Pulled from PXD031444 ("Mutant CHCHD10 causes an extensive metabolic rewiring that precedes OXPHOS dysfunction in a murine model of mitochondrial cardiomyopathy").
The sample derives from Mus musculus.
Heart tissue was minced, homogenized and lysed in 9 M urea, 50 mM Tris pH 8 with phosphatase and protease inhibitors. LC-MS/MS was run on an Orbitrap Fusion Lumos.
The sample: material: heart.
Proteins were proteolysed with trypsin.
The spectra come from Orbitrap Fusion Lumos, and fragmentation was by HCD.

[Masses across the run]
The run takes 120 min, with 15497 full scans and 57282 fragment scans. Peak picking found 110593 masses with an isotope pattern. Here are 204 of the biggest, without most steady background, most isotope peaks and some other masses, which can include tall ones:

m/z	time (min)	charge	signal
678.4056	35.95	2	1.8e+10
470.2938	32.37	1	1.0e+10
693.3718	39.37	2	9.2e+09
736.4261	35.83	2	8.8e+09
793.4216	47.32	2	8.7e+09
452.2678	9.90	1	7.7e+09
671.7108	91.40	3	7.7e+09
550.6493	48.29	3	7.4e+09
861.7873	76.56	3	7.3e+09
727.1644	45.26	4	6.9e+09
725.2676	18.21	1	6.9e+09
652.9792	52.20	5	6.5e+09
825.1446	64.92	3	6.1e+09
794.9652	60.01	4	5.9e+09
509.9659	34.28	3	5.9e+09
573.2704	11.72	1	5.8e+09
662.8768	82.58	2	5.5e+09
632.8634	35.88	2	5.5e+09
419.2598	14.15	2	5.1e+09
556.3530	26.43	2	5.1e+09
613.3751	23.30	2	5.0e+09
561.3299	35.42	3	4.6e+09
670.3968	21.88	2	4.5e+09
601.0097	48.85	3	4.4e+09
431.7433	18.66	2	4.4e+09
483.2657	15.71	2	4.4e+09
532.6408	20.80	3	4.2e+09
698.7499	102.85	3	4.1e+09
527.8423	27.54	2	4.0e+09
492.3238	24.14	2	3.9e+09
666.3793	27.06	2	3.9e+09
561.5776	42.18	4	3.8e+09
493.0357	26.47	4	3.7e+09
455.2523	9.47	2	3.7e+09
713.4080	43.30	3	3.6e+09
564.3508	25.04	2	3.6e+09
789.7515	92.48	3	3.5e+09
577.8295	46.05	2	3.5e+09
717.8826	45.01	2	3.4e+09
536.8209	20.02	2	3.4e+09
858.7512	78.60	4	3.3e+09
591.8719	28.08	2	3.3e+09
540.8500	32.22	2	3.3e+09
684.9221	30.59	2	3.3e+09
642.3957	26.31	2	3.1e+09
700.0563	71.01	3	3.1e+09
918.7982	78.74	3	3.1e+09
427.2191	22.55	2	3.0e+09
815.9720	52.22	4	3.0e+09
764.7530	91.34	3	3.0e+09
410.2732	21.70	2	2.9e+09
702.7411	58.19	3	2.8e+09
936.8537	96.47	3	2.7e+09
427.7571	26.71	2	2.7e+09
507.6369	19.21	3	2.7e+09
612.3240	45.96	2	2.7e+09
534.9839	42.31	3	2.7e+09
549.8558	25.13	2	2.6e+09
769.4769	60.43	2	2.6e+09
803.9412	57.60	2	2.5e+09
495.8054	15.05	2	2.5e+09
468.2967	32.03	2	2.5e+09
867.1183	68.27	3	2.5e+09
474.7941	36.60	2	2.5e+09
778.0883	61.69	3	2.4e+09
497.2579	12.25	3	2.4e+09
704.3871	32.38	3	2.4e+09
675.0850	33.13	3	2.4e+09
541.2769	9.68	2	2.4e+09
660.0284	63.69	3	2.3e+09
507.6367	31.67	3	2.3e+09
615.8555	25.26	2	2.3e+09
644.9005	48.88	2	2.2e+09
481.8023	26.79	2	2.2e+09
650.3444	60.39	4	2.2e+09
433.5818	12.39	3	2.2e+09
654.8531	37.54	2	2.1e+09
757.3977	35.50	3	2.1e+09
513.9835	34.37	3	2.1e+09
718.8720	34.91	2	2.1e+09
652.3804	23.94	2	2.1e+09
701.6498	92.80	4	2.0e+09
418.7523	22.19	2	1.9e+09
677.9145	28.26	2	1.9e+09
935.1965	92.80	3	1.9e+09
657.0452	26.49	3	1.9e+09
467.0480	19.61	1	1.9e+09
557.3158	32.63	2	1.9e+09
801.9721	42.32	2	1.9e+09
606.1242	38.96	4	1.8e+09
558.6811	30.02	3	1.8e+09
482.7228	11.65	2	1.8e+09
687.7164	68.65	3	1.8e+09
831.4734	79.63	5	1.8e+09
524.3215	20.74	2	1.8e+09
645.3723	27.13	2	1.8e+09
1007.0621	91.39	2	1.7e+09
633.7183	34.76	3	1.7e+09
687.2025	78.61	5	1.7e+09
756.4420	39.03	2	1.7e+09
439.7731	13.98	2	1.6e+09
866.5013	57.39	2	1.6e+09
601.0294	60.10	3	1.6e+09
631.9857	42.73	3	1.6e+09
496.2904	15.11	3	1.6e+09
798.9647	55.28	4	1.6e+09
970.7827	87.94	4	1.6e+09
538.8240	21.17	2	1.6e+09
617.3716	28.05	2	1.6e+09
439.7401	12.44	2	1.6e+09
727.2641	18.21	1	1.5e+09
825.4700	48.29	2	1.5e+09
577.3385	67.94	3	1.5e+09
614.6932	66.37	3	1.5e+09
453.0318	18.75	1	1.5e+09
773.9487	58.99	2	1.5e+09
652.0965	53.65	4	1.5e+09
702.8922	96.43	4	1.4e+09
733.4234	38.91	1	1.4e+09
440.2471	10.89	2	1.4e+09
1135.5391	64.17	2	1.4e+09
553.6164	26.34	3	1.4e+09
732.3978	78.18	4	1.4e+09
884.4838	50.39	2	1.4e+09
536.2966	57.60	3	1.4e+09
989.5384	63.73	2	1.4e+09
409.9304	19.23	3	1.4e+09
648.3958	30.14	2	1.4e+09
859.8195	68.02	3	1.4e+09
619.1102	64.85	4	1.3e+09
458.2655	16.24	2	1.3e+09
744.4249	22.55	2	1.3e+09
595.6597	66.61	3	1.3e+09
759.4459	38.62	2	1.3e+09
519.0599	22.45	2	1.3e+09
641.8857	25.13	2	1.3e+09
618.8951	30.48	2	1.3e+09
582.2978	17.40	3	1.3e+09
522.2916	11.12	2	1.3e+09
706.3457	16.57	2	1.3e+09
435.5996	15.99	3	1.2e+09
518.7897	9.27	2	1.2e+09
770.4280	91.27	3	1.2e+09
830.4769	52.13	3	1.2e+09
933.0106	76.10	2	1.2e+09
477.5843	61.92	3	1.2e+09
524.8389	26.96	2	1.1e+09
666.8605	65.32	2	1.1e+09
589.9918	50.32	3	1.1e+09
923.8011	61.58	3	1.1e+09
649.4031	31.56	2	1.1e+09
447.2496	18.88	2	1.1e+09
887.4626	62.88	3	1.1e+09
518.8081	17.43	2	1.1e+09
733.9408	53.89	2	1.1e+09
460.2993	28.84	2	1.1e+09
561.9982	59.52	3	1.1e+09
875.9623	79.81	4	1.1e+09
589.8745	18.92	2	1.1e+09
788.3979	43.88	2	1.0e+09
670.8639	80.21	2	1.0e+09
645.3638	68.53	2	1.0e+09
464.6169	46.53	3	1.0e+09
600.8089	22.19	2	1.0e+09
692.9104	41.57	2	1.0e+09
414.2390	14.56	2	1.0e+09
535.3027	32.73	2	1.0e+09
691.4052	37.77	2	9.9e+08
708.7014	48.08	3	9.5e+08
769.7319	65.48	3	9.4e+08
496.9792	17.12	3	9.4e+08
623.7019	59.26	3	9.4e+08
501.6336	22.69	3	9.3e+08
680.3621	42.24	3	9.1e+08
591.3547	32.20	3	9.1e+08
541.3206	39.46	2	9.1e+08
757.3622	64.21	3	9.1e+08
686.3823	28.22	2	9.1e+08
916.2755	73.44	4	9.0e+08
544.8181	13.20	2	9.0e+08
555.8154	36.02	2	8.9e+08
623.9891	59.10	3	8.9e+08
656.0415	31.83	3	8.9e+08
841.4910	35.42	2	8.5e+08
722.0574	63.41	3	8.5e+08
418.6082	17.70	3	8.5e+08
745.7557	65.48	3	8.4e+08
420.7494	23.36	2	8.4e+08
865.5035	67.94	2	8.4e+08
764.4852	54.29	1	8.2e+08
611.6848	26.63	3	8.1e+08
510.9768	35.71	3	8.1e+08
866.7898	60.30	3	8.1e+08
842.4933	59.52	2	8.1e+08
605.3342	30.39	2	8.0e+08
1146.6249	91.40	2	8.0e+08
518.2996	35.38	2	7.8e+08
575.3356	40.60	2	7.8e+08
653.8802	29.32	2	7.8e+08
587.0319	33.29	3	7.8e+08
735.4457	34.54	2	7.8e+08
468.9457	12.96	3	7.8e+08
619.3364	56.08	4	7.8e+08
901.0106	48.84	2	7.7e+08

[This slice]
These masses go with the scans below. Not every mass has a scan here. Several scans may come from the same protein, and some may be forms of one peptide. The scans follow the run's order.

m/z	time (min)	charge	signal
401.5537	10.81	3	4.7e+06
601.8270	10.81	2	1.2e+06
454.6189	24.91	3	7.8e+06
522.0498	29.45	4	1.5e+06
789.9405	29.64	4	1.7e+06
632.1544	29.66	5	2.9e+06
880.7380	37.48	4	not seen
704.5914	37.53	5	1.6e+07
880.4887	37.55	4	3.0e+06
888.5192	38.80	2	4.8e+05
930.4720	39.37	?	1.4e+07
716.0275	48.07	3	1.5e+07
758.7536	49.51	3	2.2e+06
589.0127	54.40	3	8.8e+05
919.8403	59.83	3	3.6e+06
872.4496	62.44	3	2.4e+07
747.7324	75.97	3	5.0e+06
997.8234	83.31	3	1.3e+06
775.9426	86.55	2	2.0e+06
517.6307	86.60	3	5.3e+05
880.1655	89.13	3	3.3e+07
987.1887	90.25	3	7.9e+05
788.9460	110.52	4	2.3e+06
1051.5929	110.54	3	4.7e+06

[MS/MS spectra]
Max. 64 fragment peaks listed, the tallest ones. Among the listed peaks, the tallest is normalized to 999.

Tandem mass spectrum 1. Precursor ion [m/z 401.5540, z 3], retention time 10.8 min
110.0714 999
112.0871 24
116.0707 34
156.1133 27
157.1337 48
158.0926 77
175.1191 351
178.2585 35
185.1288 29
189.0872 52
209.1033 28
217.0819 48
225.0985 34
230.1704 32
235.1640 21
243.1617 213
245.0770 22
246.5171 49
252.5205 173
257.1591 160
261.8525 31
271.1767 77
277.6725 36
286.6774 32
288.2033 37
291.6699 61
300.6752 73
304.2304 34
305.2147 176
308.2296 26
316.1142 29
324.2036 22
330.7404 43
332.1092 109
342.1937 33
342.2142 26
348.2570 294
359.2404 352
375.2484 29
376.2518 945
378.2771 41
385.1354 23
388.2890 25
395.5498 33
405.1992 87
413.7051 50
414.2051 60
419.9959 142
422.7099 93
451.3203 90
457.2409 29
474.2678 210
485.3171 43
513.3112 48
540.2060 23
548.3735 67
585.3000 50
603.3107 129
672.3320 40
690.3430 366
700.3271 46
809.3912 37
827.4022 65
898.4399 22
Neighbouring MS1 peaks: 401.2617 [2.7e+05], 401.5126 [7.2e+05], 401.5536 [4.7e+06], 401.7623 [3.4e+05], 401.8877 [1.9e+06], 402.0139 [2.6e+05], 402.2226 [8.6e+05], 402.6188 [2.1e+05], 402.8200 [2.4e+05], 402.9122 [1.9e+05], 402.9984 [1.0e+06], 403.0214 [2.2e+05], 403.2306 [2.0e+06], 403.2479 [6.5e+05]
Explained peaks: 110.07 (immonium H) | 112.09 (immonium R-NH3) | 157.13 (int. AI-CO) | 158.09 (y1-NH3+) | 175.12 (y1+) | 185.13 (int. AI) | 189.09 (int. SE-CO) | 217.08 (int. SE) | 225.10 (int. HS) | 245.08 (int. ED) | 257.16 (b2++) | 271.18 (y2-NH3+) | 288.20 (y2+) | 291.67 (b3-H2O++) | 300.68 (b3++) | 305.21 (intact tag) | 316.11 (int. EDA) | 332.11 (int. SED) | 342.21 (y3-NH3+) | 348.26 (a1+) | 359.24 (y3+) | 376.25 (b1+) | 395.55 (prec-H2O+++) | 405.20 (y7-H2O++) | 413.71 (b5-H2O++) | 414.21 (y7++) | 422.71 (b5++) | 457.24 (y4-NH3+) | 474.27 (y4+) | 485.32 (a2+) | 513.31 (b2+) | 585.30 (y5-H2O+) | 603.31 (y5+) | 672.33 (y6-H2O+) | 690.34 (y6+) | 809.39 (y7-H2O+) | 827.40 (y7+)
Best match: [+304.2071]-AHSEDAIR (0.99)

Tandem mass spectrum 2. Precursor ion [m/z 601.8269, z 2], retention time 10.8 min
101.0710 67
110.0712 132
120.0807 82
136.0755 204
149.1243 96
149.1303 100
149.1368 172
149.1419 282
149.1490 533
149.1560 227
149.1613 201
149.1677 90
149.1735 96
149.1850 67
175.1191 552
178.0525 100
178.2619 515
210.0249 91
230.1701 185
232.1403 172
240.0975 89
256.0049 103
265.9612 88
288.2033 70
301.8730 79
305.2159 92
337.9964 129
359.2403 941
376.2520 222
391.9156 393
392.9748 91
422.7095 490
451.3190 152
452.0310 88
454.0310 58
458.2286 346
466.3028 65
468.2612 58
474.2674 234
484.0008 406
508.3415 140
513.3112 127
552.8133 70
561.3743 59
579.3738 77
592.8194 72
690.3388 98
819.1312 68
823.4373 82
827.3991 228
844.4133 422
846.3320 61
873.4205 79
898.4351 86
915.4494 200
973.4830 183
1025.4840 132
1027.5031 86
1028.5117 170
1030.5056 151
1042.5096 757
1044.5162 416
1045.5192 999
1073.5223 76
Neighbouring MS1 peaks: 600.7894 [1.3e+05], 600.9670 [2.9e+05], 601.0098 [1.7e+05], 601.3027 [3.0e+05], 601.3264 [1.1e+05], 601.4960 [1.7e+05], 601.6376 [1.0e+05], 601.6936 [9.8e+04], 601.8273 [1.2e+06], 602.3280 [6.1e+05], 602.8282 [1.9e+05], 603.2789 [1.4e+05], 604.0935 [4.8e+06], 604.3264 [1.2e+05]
The same neutral mass as scan 1, in a different charge state and at about the same time. The peaks in common include scan 1's b2+, b5++, y1+, y2+, y3+, y4+, y6+ and y7+.
Explained peaks: 110.07 (immonium H) | 175.12 (y1+) | 288.20 (y2+) | 305.22 (intact tag) | 359.24 (y3+) | 376.25 (b1+) | 422.71 (b5++) | 458.23 (b6++) | 474.27 (y4+) | 513.31 (b2+) | 592.82 (prec-H2O++) | 690.34 (y6+) | 827.40 (y7+) | 844.41 (b5+) | 915.45 (b6+)
Best match: [+304.2071]-AHSEDAIR (0.99)

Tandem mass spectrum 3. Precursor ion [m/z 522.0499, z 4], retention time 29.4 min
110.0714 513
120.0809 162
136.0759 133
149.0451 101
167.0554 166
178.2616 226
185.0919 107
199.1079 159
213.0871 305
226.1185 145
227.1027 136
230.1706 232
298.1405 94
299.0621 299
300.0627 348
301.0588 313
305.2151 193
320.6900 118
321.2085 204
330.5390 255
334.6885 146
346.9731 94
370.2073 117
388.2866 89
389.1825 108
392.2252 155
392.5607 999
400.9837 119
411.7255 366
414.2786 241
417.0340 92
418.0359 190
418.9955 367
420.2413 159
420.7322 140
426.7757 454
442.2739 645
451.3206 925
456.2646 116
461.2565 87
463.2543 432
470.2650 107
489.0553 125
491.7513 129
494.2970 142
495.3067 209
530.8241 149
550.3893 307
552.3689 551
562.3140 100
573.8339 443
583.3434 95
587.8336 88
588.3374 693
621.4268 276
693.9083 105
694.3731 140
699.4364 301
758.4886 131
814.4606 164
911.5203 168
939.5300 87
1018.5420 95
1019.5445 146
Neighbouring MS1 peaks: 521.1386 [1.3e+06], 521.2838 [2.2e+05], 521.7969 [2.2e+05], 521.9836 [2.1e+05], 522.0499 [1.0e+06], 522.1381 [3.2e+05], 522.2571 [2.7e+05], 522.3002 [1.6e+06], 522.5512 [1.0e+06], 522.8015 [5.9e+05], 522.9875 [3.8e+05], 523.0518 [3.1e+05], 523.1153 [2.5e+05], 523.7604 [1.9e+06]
Explained peaks: 110.07 (immonium H) | 136.08 (immonium Y) | 298.14 (int. PEA) | 305.22 (intact tag) | 334.69 (b3++) | 370.21 (b4++) | 389.18 (int. PQY) | 411.73 (b5-H2O++) | 414.28 (a1+) | 420.73 (b5++) | 442.27 (b1+) | 451.32 (y1+) | 461.26 (b6-H2O++) | 470.27 (b6++) | 550.39 (y2+) | 573.83 (y7++) | 621.43 (y3+) | 758.49 (y4+) | 939.53 (b6+)
Best match: [+304.2071]-HPEATVPQYHAVK[+304.2071] (0.99)

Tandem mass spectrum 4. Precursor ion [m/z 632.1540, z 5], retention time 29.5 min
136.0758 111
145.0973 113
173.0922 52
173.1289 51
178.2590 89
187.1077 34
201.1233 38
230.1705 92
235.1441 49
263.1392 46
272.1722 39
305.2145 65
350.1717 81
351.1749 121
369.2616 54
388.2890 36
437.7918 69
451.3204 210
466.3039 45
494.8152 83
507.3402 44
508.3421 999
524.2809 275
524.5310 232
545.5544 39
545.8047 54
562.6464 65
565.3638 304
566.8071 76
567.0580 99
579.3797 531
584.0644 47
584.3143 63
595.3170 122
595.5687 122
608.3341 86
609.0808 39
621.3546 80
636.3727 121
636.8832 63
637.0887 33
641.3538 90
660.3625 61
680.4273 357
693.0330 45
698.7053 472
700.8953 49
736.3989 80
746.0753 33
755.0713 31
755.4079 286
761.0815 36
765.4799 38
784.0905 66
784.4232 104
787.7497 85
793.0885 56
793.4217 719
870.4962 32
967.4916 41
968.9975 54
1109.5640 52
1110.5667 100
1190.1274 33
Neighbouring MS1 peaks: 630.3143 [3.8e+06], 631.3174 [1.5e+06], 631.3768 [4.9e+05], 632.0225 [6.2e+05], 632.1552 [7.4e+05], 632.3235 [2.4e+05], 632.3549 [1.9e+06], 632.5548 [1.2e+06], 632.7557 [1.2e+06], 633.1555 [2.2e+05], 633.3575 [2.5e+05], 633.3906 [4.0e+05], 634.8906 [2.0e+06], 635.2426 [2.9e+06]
Explained peaks: 145.10 (int. TA-CO) | 173.09 (int. TA) | 173.13 (int. VT-CO) | 201.12 (int. VT) | 305.21 (intact tag) | 369.26 (b1++) | 437.79 (b2++) | 451.32 (y1+) | 466.30 (b3++) | 494.82 (b4++) | 508.34 (y2+) | 562.65 (b10+++) | 579.38 (y3+) | 608.33 (b11+++) | 636.37 (b7++) | 641.35 (b12+++) | 660.36 (b13+++) | 680.43 (y4+) | 698.71 (b14+++) | 700.90 (b8++) | 755.41 (b16+++) | 793.42 (b17+++)
Best match: [+304.2071]-K[+304.2071]HGGPADEERHVGDLGNVTAGK[+304.2071] (0.99)

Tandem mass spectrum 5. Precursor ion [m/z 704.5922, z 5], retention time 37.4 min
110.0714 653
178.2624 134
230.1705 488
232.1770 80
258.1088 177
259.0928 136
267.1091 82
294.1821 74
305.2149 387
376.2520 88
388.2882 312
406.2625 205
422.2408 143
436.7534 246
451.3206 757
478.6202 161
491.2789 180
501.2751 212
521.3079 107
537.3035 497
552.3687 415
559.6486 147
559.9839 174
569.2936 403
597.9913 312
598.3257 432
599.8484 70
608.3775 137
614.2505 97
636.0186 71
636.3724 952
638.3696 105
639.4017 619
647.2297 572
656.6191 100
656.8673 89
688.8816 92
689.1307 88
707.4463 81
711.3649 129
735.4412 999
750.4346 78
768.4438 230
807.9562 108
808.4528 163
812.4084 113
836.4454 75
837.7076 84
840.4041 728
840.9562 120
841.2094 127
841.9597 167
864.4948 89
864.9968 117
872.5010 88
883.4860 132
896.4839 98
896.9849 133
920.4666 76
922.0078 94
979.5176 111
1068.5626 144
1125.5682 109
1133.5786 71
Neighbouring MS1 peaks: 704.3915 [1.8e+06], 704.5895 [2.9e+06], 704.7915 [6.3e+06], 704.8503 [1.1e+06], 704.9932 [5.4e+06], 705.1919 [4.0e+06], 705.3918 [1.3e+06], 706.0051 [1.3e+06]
Explained peaks: 110.07 (immonium H) | 259.09 (int. EE) | 267.11 (int. HE) | 305.21 (intact tag) | 406.26 (b1+) | 436.75 (b5++) | 451.32 (y1+) | 478.62 (b7+++) | 501.28 (b6++) | 521.31 (b8+++) | 537.30 (b2+) | 552.37 (y2+) | 559.65 (b9+++) | 559.98 (b9+++ iso1) | 597.99 (b10+++) | 598.33 (b10+++ iso1) | 608.38 (a3+) | 636.37 (b3+) | 639.40 (y3+) | 707.45 (a4+) | 735.44 (b4+) | 750.43 (y4-H2O+) | 768.44 (y4+) | 807.96 (y10++) | 808.45 (y10++ iso1) | 864.49 (y11++) | 865.00 (y11++ iso1) | 872.50 (b5+) | 896.48 (b10++) | 896.98 (b10++ iso1) | 922.01 (y12++) | 979.52 (y13++) | 1125.57 (y8+)
Best match: [+304.2071]-TMVVHEK[+304.2071]QDDLGK[+304.2071]GGNEESTK[+304.2071] (0.99)

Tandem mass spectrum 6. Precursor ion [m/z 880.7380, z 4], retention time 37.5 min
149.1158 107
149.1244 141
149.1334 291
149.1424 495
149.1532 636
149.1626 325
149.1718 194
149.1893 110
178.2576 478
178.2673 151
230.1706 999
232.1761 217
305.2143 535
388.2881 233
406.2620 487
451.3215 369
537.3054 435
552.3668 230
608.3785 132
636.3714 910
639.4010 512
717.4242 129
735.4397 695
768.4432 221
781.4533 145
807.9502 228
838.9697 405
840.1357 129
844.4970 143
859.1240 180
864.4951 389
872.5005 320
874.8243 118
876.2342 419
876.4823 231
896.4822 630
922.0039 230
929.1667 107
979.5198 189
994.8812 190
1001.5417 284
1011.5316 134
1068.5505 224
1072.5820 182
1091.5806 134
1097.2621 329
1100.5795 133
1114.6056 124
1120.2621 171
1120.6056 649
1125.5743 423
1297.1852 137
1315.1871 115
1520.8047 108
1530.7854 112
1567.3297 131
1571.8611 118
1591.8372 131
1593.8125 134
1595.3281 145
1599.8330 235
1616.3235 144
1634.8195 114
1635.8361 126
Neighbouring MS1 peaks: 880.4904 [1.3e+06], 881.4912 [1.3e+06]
Explained peaks: 305.21 (intact tag) | 406.26 (b1+) | 451.32 (y1+) | 537.31 (b2+) | 552.37 (y2+) | 608.38 (a3+) | 636.37 (b3+) | 639.40 (y3+) | 717.42 (b7++) | 735.44 (b4+) | 768.44 (y4+) | 781.45 (b8++) | 807.95 (y10++) | 838.97 (b9++) | 840.14 (y15+++) | 864.50 (y11++) | 872.50 (b5+) | 874.82 (b16+++) | 876.23 (prec-NH3++++) | 876.48 (prec-NH3++++ iso1) | 896.48 (b10++) | 922.00 (y12++) | 979.52 (y13++) | 994.88 (y19+++) | 1001.54 (b6+) | 1011.53 (y6+) | 1068.55 (y7+) | 1125.57 (y8+)
Best match: [+304.2071]-TMVVHEK[+304.2071]QDDLGK[+304.2071]GGNEESTK[+304.2071] at M+1 (0.99)

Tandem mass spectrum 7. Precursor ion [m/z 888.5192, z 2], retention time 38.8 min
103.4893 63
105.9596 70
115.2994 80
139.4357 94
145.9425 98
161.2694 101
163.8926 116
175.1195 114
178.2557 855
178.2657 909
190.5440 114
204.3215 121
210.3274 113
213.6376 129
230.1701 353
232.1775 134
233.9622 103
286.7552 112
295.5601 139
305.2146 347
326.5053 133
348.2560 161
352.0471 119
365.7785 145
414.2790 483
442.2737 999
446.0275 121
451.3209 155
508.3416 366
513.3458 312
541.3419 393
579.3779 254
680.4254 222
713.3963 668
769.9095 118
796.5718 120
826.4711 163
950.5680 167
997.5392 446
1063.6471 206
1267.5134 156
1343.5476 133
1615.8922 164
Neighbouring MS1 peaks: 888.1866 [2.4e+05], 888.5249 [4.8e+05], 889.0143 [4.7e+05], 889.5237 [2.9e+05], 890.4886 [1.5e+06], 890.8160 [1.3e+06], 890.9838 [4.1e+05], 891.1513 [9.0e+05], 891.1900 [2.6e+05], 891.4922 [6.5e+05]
Relative to scan 4, the neutral mass is about 1380.71 Da lighter. The peaks in common include scan 4's y1+, y2+, y3+ and y4+.
Explained peaks: 305.21 (intact tag) | 414.28 (a1+) | 442.27 (b1+) | 451.32 (y1+) | 508.34 (y2+) | 513.35 (a2+) | 541.34 (b2+) | 579.38 (y3+) | 680.43 (y4+) | 713.40 (b4+) | 826.47 (b5+) | 950.57 (y7+) | 997.54 (b7+) | 1063.65 (y8+)
Best match: [+304.2071]-HVGDLGNVTAGK[+304.2071] (0.99)

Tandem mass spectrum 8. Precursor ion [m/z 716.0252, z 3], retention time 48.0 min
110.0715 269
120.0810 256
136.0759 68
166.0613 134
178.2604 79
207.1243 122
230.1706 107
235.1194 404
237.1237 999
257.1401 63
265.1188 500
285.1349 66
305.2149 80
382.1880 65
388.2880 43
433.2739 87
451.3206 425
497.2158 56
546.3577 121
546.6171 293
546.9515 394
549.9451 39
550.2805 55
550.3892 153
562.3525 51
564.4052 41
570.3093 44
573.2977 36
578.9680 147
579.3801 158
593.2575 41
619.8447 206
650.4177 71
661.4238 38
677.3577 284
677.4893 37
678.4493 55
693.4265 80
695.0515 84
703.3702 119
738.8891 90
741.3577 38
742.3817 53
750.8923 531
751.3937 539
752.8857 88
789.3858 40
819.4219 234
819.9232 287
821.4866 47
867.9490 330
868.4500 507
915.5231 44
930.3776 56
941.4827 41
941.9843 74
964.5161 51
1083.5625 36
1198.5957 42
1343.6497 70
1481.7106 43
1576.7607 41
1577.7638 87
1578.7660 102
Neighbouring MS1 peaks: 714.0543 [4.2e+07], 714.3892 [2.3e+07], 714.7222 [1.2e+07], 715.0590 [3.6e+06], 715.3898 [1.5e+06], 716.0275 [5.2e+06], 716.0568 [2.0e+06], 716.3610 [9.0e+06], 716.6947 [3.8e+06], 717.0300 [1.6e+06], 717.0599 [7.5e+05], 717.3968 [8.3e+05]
Explained peaks: 305.21 (intact tag) | 433.27 (b1+) | 451.32 (y1+) | 693.43 (y3+) | 819.42 (b4+) | 821.49 (y4+)
Best match: [+304.2071]-QEEQM[+15.9949]ETEQQNK[+304.2071] (0.30); [+304.2071]-QEEQM[+15.9949]ETEQNQK[+304.2071] (0.15)
Two adjacent residues could be the other way round.

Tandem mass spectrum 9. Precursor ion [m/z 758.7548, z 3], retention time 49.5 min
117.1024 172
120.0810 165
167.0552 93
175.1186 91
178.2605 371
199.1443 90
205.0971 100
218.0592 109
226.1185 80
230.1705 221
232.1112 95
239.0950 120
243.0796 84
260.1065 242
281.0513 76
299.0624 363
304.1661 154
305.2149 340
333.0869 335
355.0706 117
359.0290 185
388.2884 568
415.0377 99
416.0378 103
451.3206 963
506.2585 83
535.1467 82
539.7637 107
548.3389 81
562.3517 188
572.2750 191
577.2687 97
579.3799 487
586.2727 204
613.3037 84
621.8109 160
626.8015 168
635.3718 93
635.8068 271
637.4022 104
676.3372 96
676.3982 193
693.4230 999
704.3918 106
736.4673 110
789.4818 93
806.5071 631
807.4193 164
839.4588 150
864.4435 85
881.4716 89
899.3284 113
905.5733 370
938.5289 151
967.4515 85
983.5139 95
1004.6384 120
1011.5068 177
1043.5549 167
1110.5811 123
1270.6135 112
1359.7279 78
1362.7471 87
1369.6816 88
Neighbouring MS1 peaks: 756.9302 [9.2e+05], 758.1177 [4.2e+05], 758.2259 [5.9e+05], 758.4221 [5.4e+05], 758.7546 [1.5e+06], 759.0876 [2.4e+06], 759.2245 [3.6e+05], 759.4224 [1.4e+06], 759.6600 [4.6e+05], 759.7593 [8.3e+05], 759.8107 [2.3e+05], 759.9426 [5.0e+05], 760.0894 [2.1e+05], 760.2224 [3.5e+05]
Explained peaks: 120.08 (immonium F) | 199.14 (int. VV) | 205.10 (int. GF) | 218.06 (int. C[+57.0215]G) | 232.11 (a2+) | 260.11 (b2+) | 304.17 (int. GFV) | 305.21 (intact tag) | 333.09 (int. C[+57.0215]GD) | 451.32 (y1+) | 548.34 (int. DK[+304.2071]) | 562.35 (y2-NH3+) | 579.38 (y2+) | 626.80 (b9-H2O++) | 635.37 (int. SDK[+304.2071]) | 635.81 (b9++) | 637.40 (int. K[+304.2071]GF) | 676.34 (b10-H2O++) | 676.40 (y3-NH3+) | 693.42 (y3+) | 736.47 (int. K[+304.2071]GFV) | 789.48 (y4-NH3+) | 806.51 (y4+) | 905.57 (y5+) | 1004.64 (y6+) | 1270.61 (b9+) | 1369.68 (b10+)
Best match: VC[+57.0215]GDSDK[+304.2071]GFVVINQK[+304.2071] (0.99)

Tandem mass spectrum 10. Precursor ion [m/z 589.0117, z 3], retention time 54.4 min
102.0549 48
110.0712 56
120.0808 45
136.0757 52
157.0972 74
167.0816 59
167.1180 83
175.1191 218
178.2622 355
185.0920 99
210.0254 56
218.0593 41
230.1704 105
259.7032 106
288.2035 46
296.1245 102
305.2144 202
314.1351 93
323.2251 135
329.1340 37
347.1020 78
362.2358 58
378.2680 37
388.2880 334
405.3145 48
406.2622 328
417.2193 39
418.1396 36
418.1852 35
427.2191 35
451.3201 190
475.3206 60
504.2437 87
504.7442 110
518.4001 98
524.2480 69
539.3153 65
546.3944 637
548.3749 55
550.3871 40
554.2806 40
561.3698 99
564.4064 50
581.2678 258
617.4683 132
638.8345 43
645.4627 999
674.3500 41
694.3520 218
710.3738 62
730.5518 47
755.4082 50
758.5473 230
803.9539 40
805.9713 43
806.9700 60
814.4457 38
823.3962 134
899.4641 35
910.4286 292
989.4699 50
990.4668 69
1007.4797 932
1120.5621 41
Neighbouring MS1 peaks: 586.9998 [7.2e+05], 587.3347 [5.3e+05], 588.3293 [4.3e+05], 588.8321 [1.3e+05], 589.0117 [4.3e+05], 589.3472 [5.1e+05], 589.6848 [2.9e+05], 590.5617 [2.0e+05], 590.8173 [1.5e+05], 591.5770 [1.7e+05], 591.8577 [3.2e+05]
Explained peaks: 102.05 (immonium E) | 136.08 (immonium Y) | 157.10 (int. PS-CO) | 167.08 (int. PS-H2O) | 175.12 (y1+) | 185.09 (int. PS) | 296.12 (int. PSE-H2O) | 305.21 (intact tag) | 314.14 (int. PSE) | 405.31 (a1+) | 427.22 (int. IPSE) | 504.24 (y9++) | 504.74 (y9++ iso1) | 518.40 (a2+) | 524.25 (y4+) | 546.39 (b2+) | 581.27 (y5+) | 617.47 (a3+) | 645.46 (b3+) | 694.35 (y6+) | 730.55 (a4+) | 758.55 (b4+) | 823.40 (y7+) | 910.43 (y8+) | 989.47 (y9-H2O+) | 1007.48 (y9+) | 1120.56 (y10+)
Best match: K[+304.2071]LVIPSELGYGER (0.98)

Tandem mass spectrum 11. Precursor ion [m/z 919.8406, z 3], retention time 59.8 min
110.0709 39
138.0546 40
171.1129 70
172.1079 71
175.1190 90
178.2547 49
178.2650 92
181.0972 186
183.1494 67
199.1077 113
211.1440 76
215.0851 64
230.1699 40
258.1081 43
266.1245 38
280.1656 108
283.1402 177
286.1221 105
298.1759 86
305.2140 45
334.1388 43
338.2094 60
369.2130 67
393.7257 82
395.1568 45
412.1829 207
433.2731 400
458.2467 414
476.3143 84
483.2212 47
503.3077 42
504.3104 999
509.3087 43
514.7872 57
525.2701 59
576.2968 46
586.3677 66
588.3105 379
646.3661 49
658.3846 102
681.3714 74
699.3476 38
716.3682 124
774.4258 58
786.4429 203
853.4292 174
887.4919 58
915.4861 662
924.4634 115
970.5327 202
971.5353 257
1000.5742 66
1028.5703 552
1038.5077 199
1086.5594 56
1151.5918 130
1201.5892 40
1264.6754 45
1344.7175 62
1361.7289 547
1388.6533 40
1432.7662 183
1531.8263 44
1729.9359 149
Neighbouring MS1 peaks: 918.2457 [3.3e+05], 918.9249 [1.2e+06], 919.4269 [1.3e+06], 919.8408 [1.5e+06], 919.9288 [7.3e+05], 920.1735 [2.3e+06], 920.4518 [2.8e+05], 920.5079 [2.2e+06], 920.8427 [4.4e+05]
Explained peaks: 110.07 (immonium H) | 171.11 (int. VA) | 175.12 (y1+) | 181.10 (int. PT-H2O) | 183.15 (int. LP-CO) | 199.11 (int. PT) | 211.14 (int. LP) | 258.11 (int. QE) | 266.12 (int. HQ) | 280.17 (int. PTV-H2O) | 283.14 (int. PGQ) | 298.18 (int. PTV) | 305.21 (intact tag) | 369.21 (int. PTVA) | 412.18 (int. PGQE) | 433.27 (b1+) | 476.31 (a2+) | 504.31 (b2+) | 509.31 (int. PILNA) | 525.27 (int. PGQEL) | 576.30 (y10++) | 588.31 (y5+) | 646.37 (int. PILNAH) | 658.38 (b4+) | 681.37 (y12++) | 699.35 (y6-NH3+) | 716.37 (y6+) | 786.44 (b5+) | 853.43 (y7+) | 887.49 (a6+) | 915.49 (b6+) | 924.46 (y8+) | 1000.57 (a7+) | 1028.57 (b7+) | 1038.51 (y9+) | 1151.59 (y10+) | 1264.68 (y11+) | 1361.73 (y12+) | 1432.77 (y13+) | 1531.83 (y14+) | 1729.94 (y16+)
Best match: [+304.2071]-QAPGQELPTVAPILNAHQPSTQR (0.99)

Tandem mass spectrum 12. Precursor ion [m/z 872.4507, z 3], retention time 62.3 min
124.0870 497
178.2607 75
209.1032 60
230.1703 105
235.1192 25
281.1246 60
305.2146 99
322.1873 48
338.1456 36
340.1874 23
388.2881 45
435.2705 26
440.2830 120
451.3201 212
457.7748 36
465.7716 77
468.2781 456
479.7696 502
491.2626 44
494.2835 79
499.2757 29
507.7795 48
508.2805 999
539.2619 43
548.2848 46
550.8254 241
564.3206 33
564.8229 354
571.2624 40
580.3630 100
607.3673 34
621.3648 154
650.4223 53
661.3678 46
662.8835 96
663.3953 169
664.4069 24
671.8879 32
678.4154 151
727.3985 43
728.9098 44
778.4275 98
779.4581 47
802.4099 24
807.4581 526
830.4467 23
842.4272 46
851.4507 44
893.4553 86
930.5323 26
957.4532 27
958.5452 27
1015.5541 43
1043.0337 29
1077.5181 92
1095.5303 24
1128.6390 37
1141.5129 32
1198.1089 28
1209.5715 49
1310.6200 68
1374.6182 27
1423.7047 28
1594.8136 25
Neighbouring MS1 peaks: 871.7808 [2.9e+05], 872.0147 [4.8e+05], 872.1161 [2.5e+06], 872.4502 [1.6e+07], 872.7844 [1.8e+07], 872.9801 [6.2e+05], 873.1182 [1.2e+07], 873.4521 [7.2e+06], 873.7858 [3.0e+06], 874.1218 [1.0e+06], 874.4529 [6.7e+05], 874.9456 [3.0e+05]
Explained peaks: 305.21 (intact tag) | 340.19 (int. PIE) | 440.28 (a1+) | 451.32 (y1+) | 468.28 (b1+) | 580.36 (y2+) | 650.42 (a3+) | 663.40 (y3-CH4SO+) | 678.42 (b3+) | 727.40 (y3+) | 778.43 (y4-CH4SO+) | 779.46 (a4+) | 807.46 (b4+) | 842.43 (y4+) | 893.46 (y5-CH4SO+) | 957.45 (y5+)
Best match: [+304.2071]-YPIEHSIITNWDDM[+15.9949]EK[+304.2071] (0.75)

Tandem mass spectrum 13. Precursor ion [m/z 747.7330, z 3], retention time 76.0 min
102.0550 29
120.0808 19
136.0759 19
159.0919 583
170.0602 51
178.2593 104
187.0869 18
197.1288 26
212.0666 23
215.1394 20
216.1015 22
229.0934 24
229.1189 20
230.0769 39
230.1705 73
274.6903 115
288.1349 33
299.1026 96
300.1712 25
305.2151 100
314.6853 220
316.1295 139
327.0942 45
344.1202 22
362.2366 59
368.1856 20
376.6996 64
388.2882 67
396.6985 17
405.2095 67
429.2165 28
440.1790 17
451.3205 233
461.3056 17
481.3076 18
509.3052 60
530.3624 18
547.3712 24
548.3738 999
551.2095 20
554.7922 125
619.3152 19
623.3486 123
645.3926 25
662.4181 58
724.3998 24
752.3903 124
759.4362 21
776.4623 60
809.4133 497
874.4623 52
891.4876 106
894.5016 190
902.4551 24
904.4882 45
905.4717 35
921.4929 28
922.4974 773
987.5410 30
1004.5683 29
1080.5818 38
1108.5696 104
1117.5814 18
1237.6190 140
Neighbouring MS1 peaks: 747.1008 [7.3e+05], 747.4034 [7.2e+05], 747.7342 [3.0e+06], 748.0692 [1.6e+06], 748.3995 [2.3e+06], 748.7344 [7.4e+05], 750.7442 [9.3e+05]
Explained peaks: 102.06 (immonium E) | 120.08 (immonium F) | 159.09 (immonium W) | 229.09 (int. NN) | 229.12 (int. ID) | 230.08 (int. DN) | 274.69 (y2++) | 288.13 (int. WE-CO) | 300.17 (int. LW) | 305.22 (intact tag) | 316.13 (int. WE) | 344.12 (int. DNN) | 362.24 (b1+) | 429.22 (int. LWE) | 451.32 (y1+) | 481.31 (a2+) | 509.31 (b2+) | 530.36 (y2-H2O+) | 548.37 (y2+) | 623.35 (b3+) | 645.39 (y3-NH3+) | 662.42 (y3+) | 724.40 (a4+) | 752.39 (b4+) | 759.44 (y4-NH3+) | 776.46 (y4+) | 809.41 (b5+) | 874.46 (y5-NH3+) | 891.49 (y5+) | 894.50 (a6+) | 904.49 (b6-H2O+) | 905.47 (b6-NH3+) | 922.50 (b6+) | 987.54 (y6-NH3+) | 1004.57 (y6+) | 1080.58 (a7+) | 1108.57 (b7+) | 1237.62 (b8+)
Best match: [+304.2071]-GFNEGLWEIDNNPK[+304.2071] (0.99)

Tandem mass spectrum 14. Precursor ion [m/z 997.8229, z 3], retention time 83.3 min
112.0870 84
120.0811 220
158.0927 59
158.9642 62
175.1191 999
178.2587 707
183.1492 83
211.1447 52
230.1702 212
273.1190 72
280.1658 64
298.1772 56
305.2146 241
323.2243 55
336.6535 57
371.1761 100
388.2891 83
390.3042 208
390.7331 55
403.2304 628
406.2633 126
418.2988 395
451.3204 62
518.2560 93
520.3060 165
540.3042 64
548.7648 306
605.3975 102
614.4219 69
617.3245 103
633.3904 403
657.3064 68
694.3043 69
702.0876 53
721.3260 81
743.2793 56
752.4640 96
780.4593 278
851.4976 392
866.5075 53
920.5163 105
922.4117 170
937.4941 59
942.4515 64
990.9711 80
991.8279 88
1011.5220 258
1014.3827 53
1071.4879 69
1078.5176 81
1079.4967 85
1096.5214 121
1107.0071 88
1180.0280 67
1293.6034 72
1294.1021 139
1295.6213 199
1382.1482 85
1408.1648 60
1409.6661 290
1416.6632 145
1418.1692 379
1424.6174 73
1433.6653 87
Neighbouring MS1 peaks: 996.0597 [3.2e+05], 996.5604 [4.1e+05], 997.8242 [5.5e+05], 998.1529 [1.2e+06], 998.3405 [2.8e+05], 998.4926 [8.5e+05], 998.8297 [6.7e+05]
Explained peaks: 112.09 (immonium R-NH3) | 120.08 (immonium F) | 158.09 (y1-NH3+) | 175.12 (y1+) | 183.15 (int. PL-CO) | 211.14 (int. PL) | 273.12 (y2-NH3+) | 280.17 (int. PLS-H2O) | 298.18 (int. PLS) | 305.21 (intact tag) | 371.18 (int. C[+57.0215]PL) | 403.23 (y3+) | 406.26 (b1+) | 518.26 (y4+) | 520.31 (b3+) | 540.30 (int. PLSLE) | 548.76 (y8++) | 605.40 (a4+) | 617.32 (y5+) | 633.39 (b4+) | 721.33 (y11++) | 752.46 (a5+) | 780.46 (b5+) | 851.50 (b6+) | 942.45 (y15++) | 990.97 (y16++) | 991.83 (prec-H2O+++) | 1011.52 (b7+) | 1078.52 (y8-H2O+) | 1079.50 (y8-NH3+) | 1096.52 (y8+) | 1293.60 (y22++) | 1294.10 (y22++ iso1) | 1424.62 (y11-NH3+)
Best match: [+304.2071]-TGGLFAC[+57.0215]PLSLEETDC[+57.0215]YRVDIDR (0.99)

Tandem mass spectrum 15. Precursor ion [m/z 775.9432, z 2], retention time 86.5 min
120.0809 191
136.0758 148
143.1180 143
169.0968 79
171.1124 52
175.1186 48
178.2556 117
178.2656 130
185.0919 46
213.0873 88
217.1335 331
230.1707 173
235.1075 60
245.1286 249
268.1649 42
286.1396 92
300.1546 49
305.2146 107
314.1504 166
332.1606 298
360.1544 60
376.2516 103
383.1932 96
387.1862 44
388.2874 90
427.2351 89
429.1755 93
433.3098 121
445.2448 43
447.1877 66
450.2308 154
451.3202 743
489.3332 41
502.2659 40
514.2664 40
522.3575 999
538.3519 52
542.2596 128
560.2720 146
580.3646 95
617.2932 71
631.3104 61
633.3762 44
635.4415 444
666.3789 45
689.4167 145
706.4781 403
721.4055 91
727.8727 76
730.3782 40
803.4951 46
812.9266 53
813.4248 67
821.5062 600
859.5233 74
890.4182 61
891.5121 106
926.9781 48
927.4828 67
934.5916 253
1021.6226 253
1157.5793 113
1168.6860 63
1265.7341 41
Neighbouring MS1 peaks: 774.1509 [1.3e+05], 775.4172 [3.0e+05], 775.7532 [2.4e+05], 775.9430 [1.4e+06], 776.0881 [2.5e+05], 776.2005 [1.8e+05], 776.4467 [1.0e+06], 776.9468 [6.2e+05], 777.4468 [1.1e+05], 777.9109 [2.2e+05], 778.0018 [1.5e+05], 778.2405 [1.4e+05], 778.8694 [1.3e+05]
Explained peaks: 120.08 (immonium F) | 143.12 (a2+) | 171.11 (b2+) | 185.09 (int. DP-CO) | 213.09 (int. DP) | 217.13 (int. PF-CO) | 235.11 (int. FS) | 245.13 (int. PF) | 286.14 (b3+) | 300.15 (int. LDA) | 305.21 (intact tag) | 314.15 (int. PFS-H2O) | 332.16 (int. PFS) | 360.15 (int. DPF) | 383.19 (b4+) | 387.19 (int. SLDA) | 433.31 (y1-H2O+) | 445.24 (int. PFSL) | 447.19 (int. DPFS) | 451.32 (y1+) | 522.36 (y2+) | 560.27 (int. PFSLD) | 617.29 (b6+) | 631.31 (int. PFSLDA) | 633.38 (y9++) | 635.44 (y3+) | 706.48 (y4+) | 730.38 (b7+) | 803.50 (y5-H2O+) | 821.51 (y5+) | 934.59 (y6+) | 1021.62 (y7+) | 1168.69 (y8+) | 1265.73 (y9+)
Best match: GIDPFSLDALAK[+304.2071] (0.99)

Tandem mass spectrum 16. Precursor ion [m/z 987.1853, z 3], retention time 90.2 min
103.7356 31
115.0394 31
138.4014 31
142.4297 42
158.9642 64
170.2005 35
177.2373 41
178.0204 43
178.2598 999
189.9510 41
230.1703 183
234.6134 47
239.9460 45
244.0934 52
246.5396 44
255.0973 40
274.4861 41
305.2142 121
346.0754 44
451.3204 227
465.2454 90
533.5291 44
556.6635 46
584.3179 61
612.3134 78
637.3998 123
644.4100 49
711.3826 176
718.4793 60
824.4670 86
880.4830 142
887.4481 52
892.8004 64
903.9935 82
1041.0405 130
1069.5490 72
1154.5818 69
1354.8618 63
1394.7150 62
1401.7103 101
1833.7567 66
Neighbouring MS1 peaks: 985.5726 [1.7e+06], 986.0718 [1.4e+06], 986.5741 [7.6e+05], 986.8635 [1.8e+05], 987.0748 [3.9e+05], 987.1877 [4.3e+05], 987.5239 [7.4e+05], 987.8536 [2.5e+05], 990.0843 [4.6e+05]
Explained peaks: 244.09 (int. GGE) | 305.21 (intact tag) | 451.32 (y1+) | 465.25 (b1+) | 584.32 (a2+) | 612.31 (b2+) | 637.40 (y2+) | 711.38 (b3+) | 824.47 (b4+) | 880.48 (y5+) | 1154.58 (b7+)
Best match: [+304.2071]-C[+57.0215]FVLSQDLAIRDELDGGEWK[+304.2071] (0.90)

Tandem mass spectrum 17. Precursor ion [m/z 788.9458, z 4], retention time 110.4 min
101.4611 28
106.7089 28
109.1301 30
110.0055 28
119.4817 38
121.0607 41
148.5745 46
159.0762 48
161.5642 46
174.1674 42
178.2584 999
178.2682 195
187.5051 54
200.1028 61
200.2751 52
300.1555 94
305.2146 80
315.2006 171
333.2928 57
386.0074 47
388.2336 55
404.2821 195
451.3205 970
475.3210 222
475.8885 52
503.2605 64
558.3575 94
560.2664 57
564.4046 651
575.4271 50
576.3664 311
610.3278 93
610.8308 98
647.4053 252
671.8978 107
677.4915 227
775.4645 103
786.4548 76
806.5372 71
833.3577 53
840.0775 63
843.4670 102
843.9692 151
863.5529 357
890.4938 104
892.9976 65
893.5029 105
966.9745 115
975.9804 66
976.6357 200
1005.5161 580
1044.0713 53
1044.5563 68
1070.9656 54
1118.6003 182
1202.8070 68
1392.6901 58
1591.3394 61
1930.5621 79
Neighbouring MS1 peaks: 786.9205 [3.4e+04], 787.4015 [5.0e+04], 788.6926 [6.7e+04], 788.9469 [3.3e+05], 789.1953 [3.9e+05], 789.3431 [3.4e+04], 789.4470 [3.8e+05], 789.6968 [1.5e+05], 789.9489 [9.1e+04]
Explained peaks: 159.08 (int. TG) | 200.10 (int. AQ) | 300.16 (int. IGE) | 305.21 (intact tag) | 404.28 (b1+) | 451.32 (y1+) | 475.32 (b2+) | 558.36 (b3-H2O+) | 564.40 (y2+) | 576.37 (b3+) | 647.41 (b4+) | 677.49 (y3+) | 775.46 (b5+) | 806.54 (y4+) | 863.55 (y5+) | 890.49 (b6+) | 976.64 (y6+) | 1005.52 (b7+) | 1118.60 (b8+) | 1202.81 (y8+)
Best match: [+304.2071]-VATAQDDITGDGTTSNVLIIGELLK[+304.2071] (0.99)

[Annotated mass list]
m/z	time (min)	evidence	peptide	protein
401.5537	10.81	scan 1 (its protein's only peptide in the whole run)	[+304.2071]-AHSEDAIR	Dtymk (rests on one peptide)
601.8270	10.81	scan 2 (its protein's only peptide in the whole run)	[+304.2071]-AHSEDAIR	Dtymk (rests on one peptide)
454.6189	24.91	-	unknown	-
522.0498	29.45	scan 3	[+304.2071]-HPEATVPQYHAVK[+304.2071]	Itga7
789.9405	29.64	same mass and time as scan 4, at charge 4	[+304.2071]-K[+304.2071]HGGPADEERHVGDLGNVTAGK[+304.2071]	Sod1
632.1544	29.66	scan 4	[+304.2071]-K[+304.2071]HGGPADEERHVGDLGNVTAGK[+304.2071]	Sod1
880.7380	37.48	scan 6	[+304.2071]-TMVVHEK[+304.2071]QDDLGK[+304.2071]GGNEESTK[+304.2071] at M+1	Sod1
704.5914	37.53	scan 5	[+304.2071]-TMVVHEK[+304.2071]QDDLGK[+304.2071]GGNEESTK[+304.2071]	Sod1
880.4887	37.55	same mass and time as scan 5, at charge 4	[+304.2071]-TMVVHEK[+304.2071]QDDLGK[+304.2071]GGNEESTK[+304.2071]	Sod1
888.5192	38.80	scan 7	[+304.2071]-HVGDLGNVTAGK[+304.2071]	Sod1
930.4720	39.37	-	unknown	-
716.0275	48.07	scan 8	[+304.2071]-QEEQM[+15.9949]ETEQQNK[+304.2071] (only a guess)	Psip1, if the peptide is right
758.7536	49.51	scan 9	VC[+57.0215]GDSDK[+304.2071]GFVVINQK[+304.2071]	Cct6a
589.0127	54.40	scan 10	K[+304.2071]LVIPSELGYGER	Fkbp2
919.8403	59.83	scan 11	[+304.2071]-QAPGQELPTVAPILNAHQPSTQR	Itga7
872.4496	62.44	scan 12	[+304.2071]-YPIEHSIITNWDDM[+15.9949]EK[+304.2071] (uncertain)	-
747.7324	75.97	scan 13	[+304.2071]-GFNEGLWEIDNNPK[+304.2071]	Psip1
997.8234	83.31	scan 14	[+304.2071]-TGGLFAC[+57.0215]PLSLEETDC[+57.0215]YRVDIDR	Itga7
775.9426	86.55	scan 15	GIDPFSLDALAK[+304.2071]	Cct6a
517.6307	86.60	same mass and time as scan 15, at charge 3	GIDPFSLDALAK[+304.2071]	Cct6a
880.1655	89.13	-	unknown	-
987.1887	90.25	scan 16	[+304.2071]-C[+57.0215]FVLSQDLAIRDELDGGEWK[+304.2071]	Itga7
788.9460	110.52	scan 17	[+304.2071]-VATAQDDITGDGTTSNVLIIGELLK[+304.2071]	Cct6a
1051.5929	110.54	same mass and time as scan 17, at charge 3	[+304.2071]-VATAQDDITGDGTTSNVLIIGELLK[+304.2071]	Cct6a

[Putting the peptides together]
- Scans 3, 11, 14 and 16: 4 peptides of Integrin alpha-7 (Itga7, Q61738). These scans cover residues 88-110, 163-182, 649-671 and 1112-1124 of its 1179 residues.
- Scans 4, 5, 6 and 7: 3 peptides of Superoxide dismutase [Cu-Zn] (Sod1, P08228). These scans cover residues 71-92 and 117-137 of its 154 residues.
- Scans 9, 15 and 17: 3 peptides of T-complex protein 1 subunit zeta (Cct6a, P80317). These scans cover residues 80-104 and 281-307 of its 531 residues.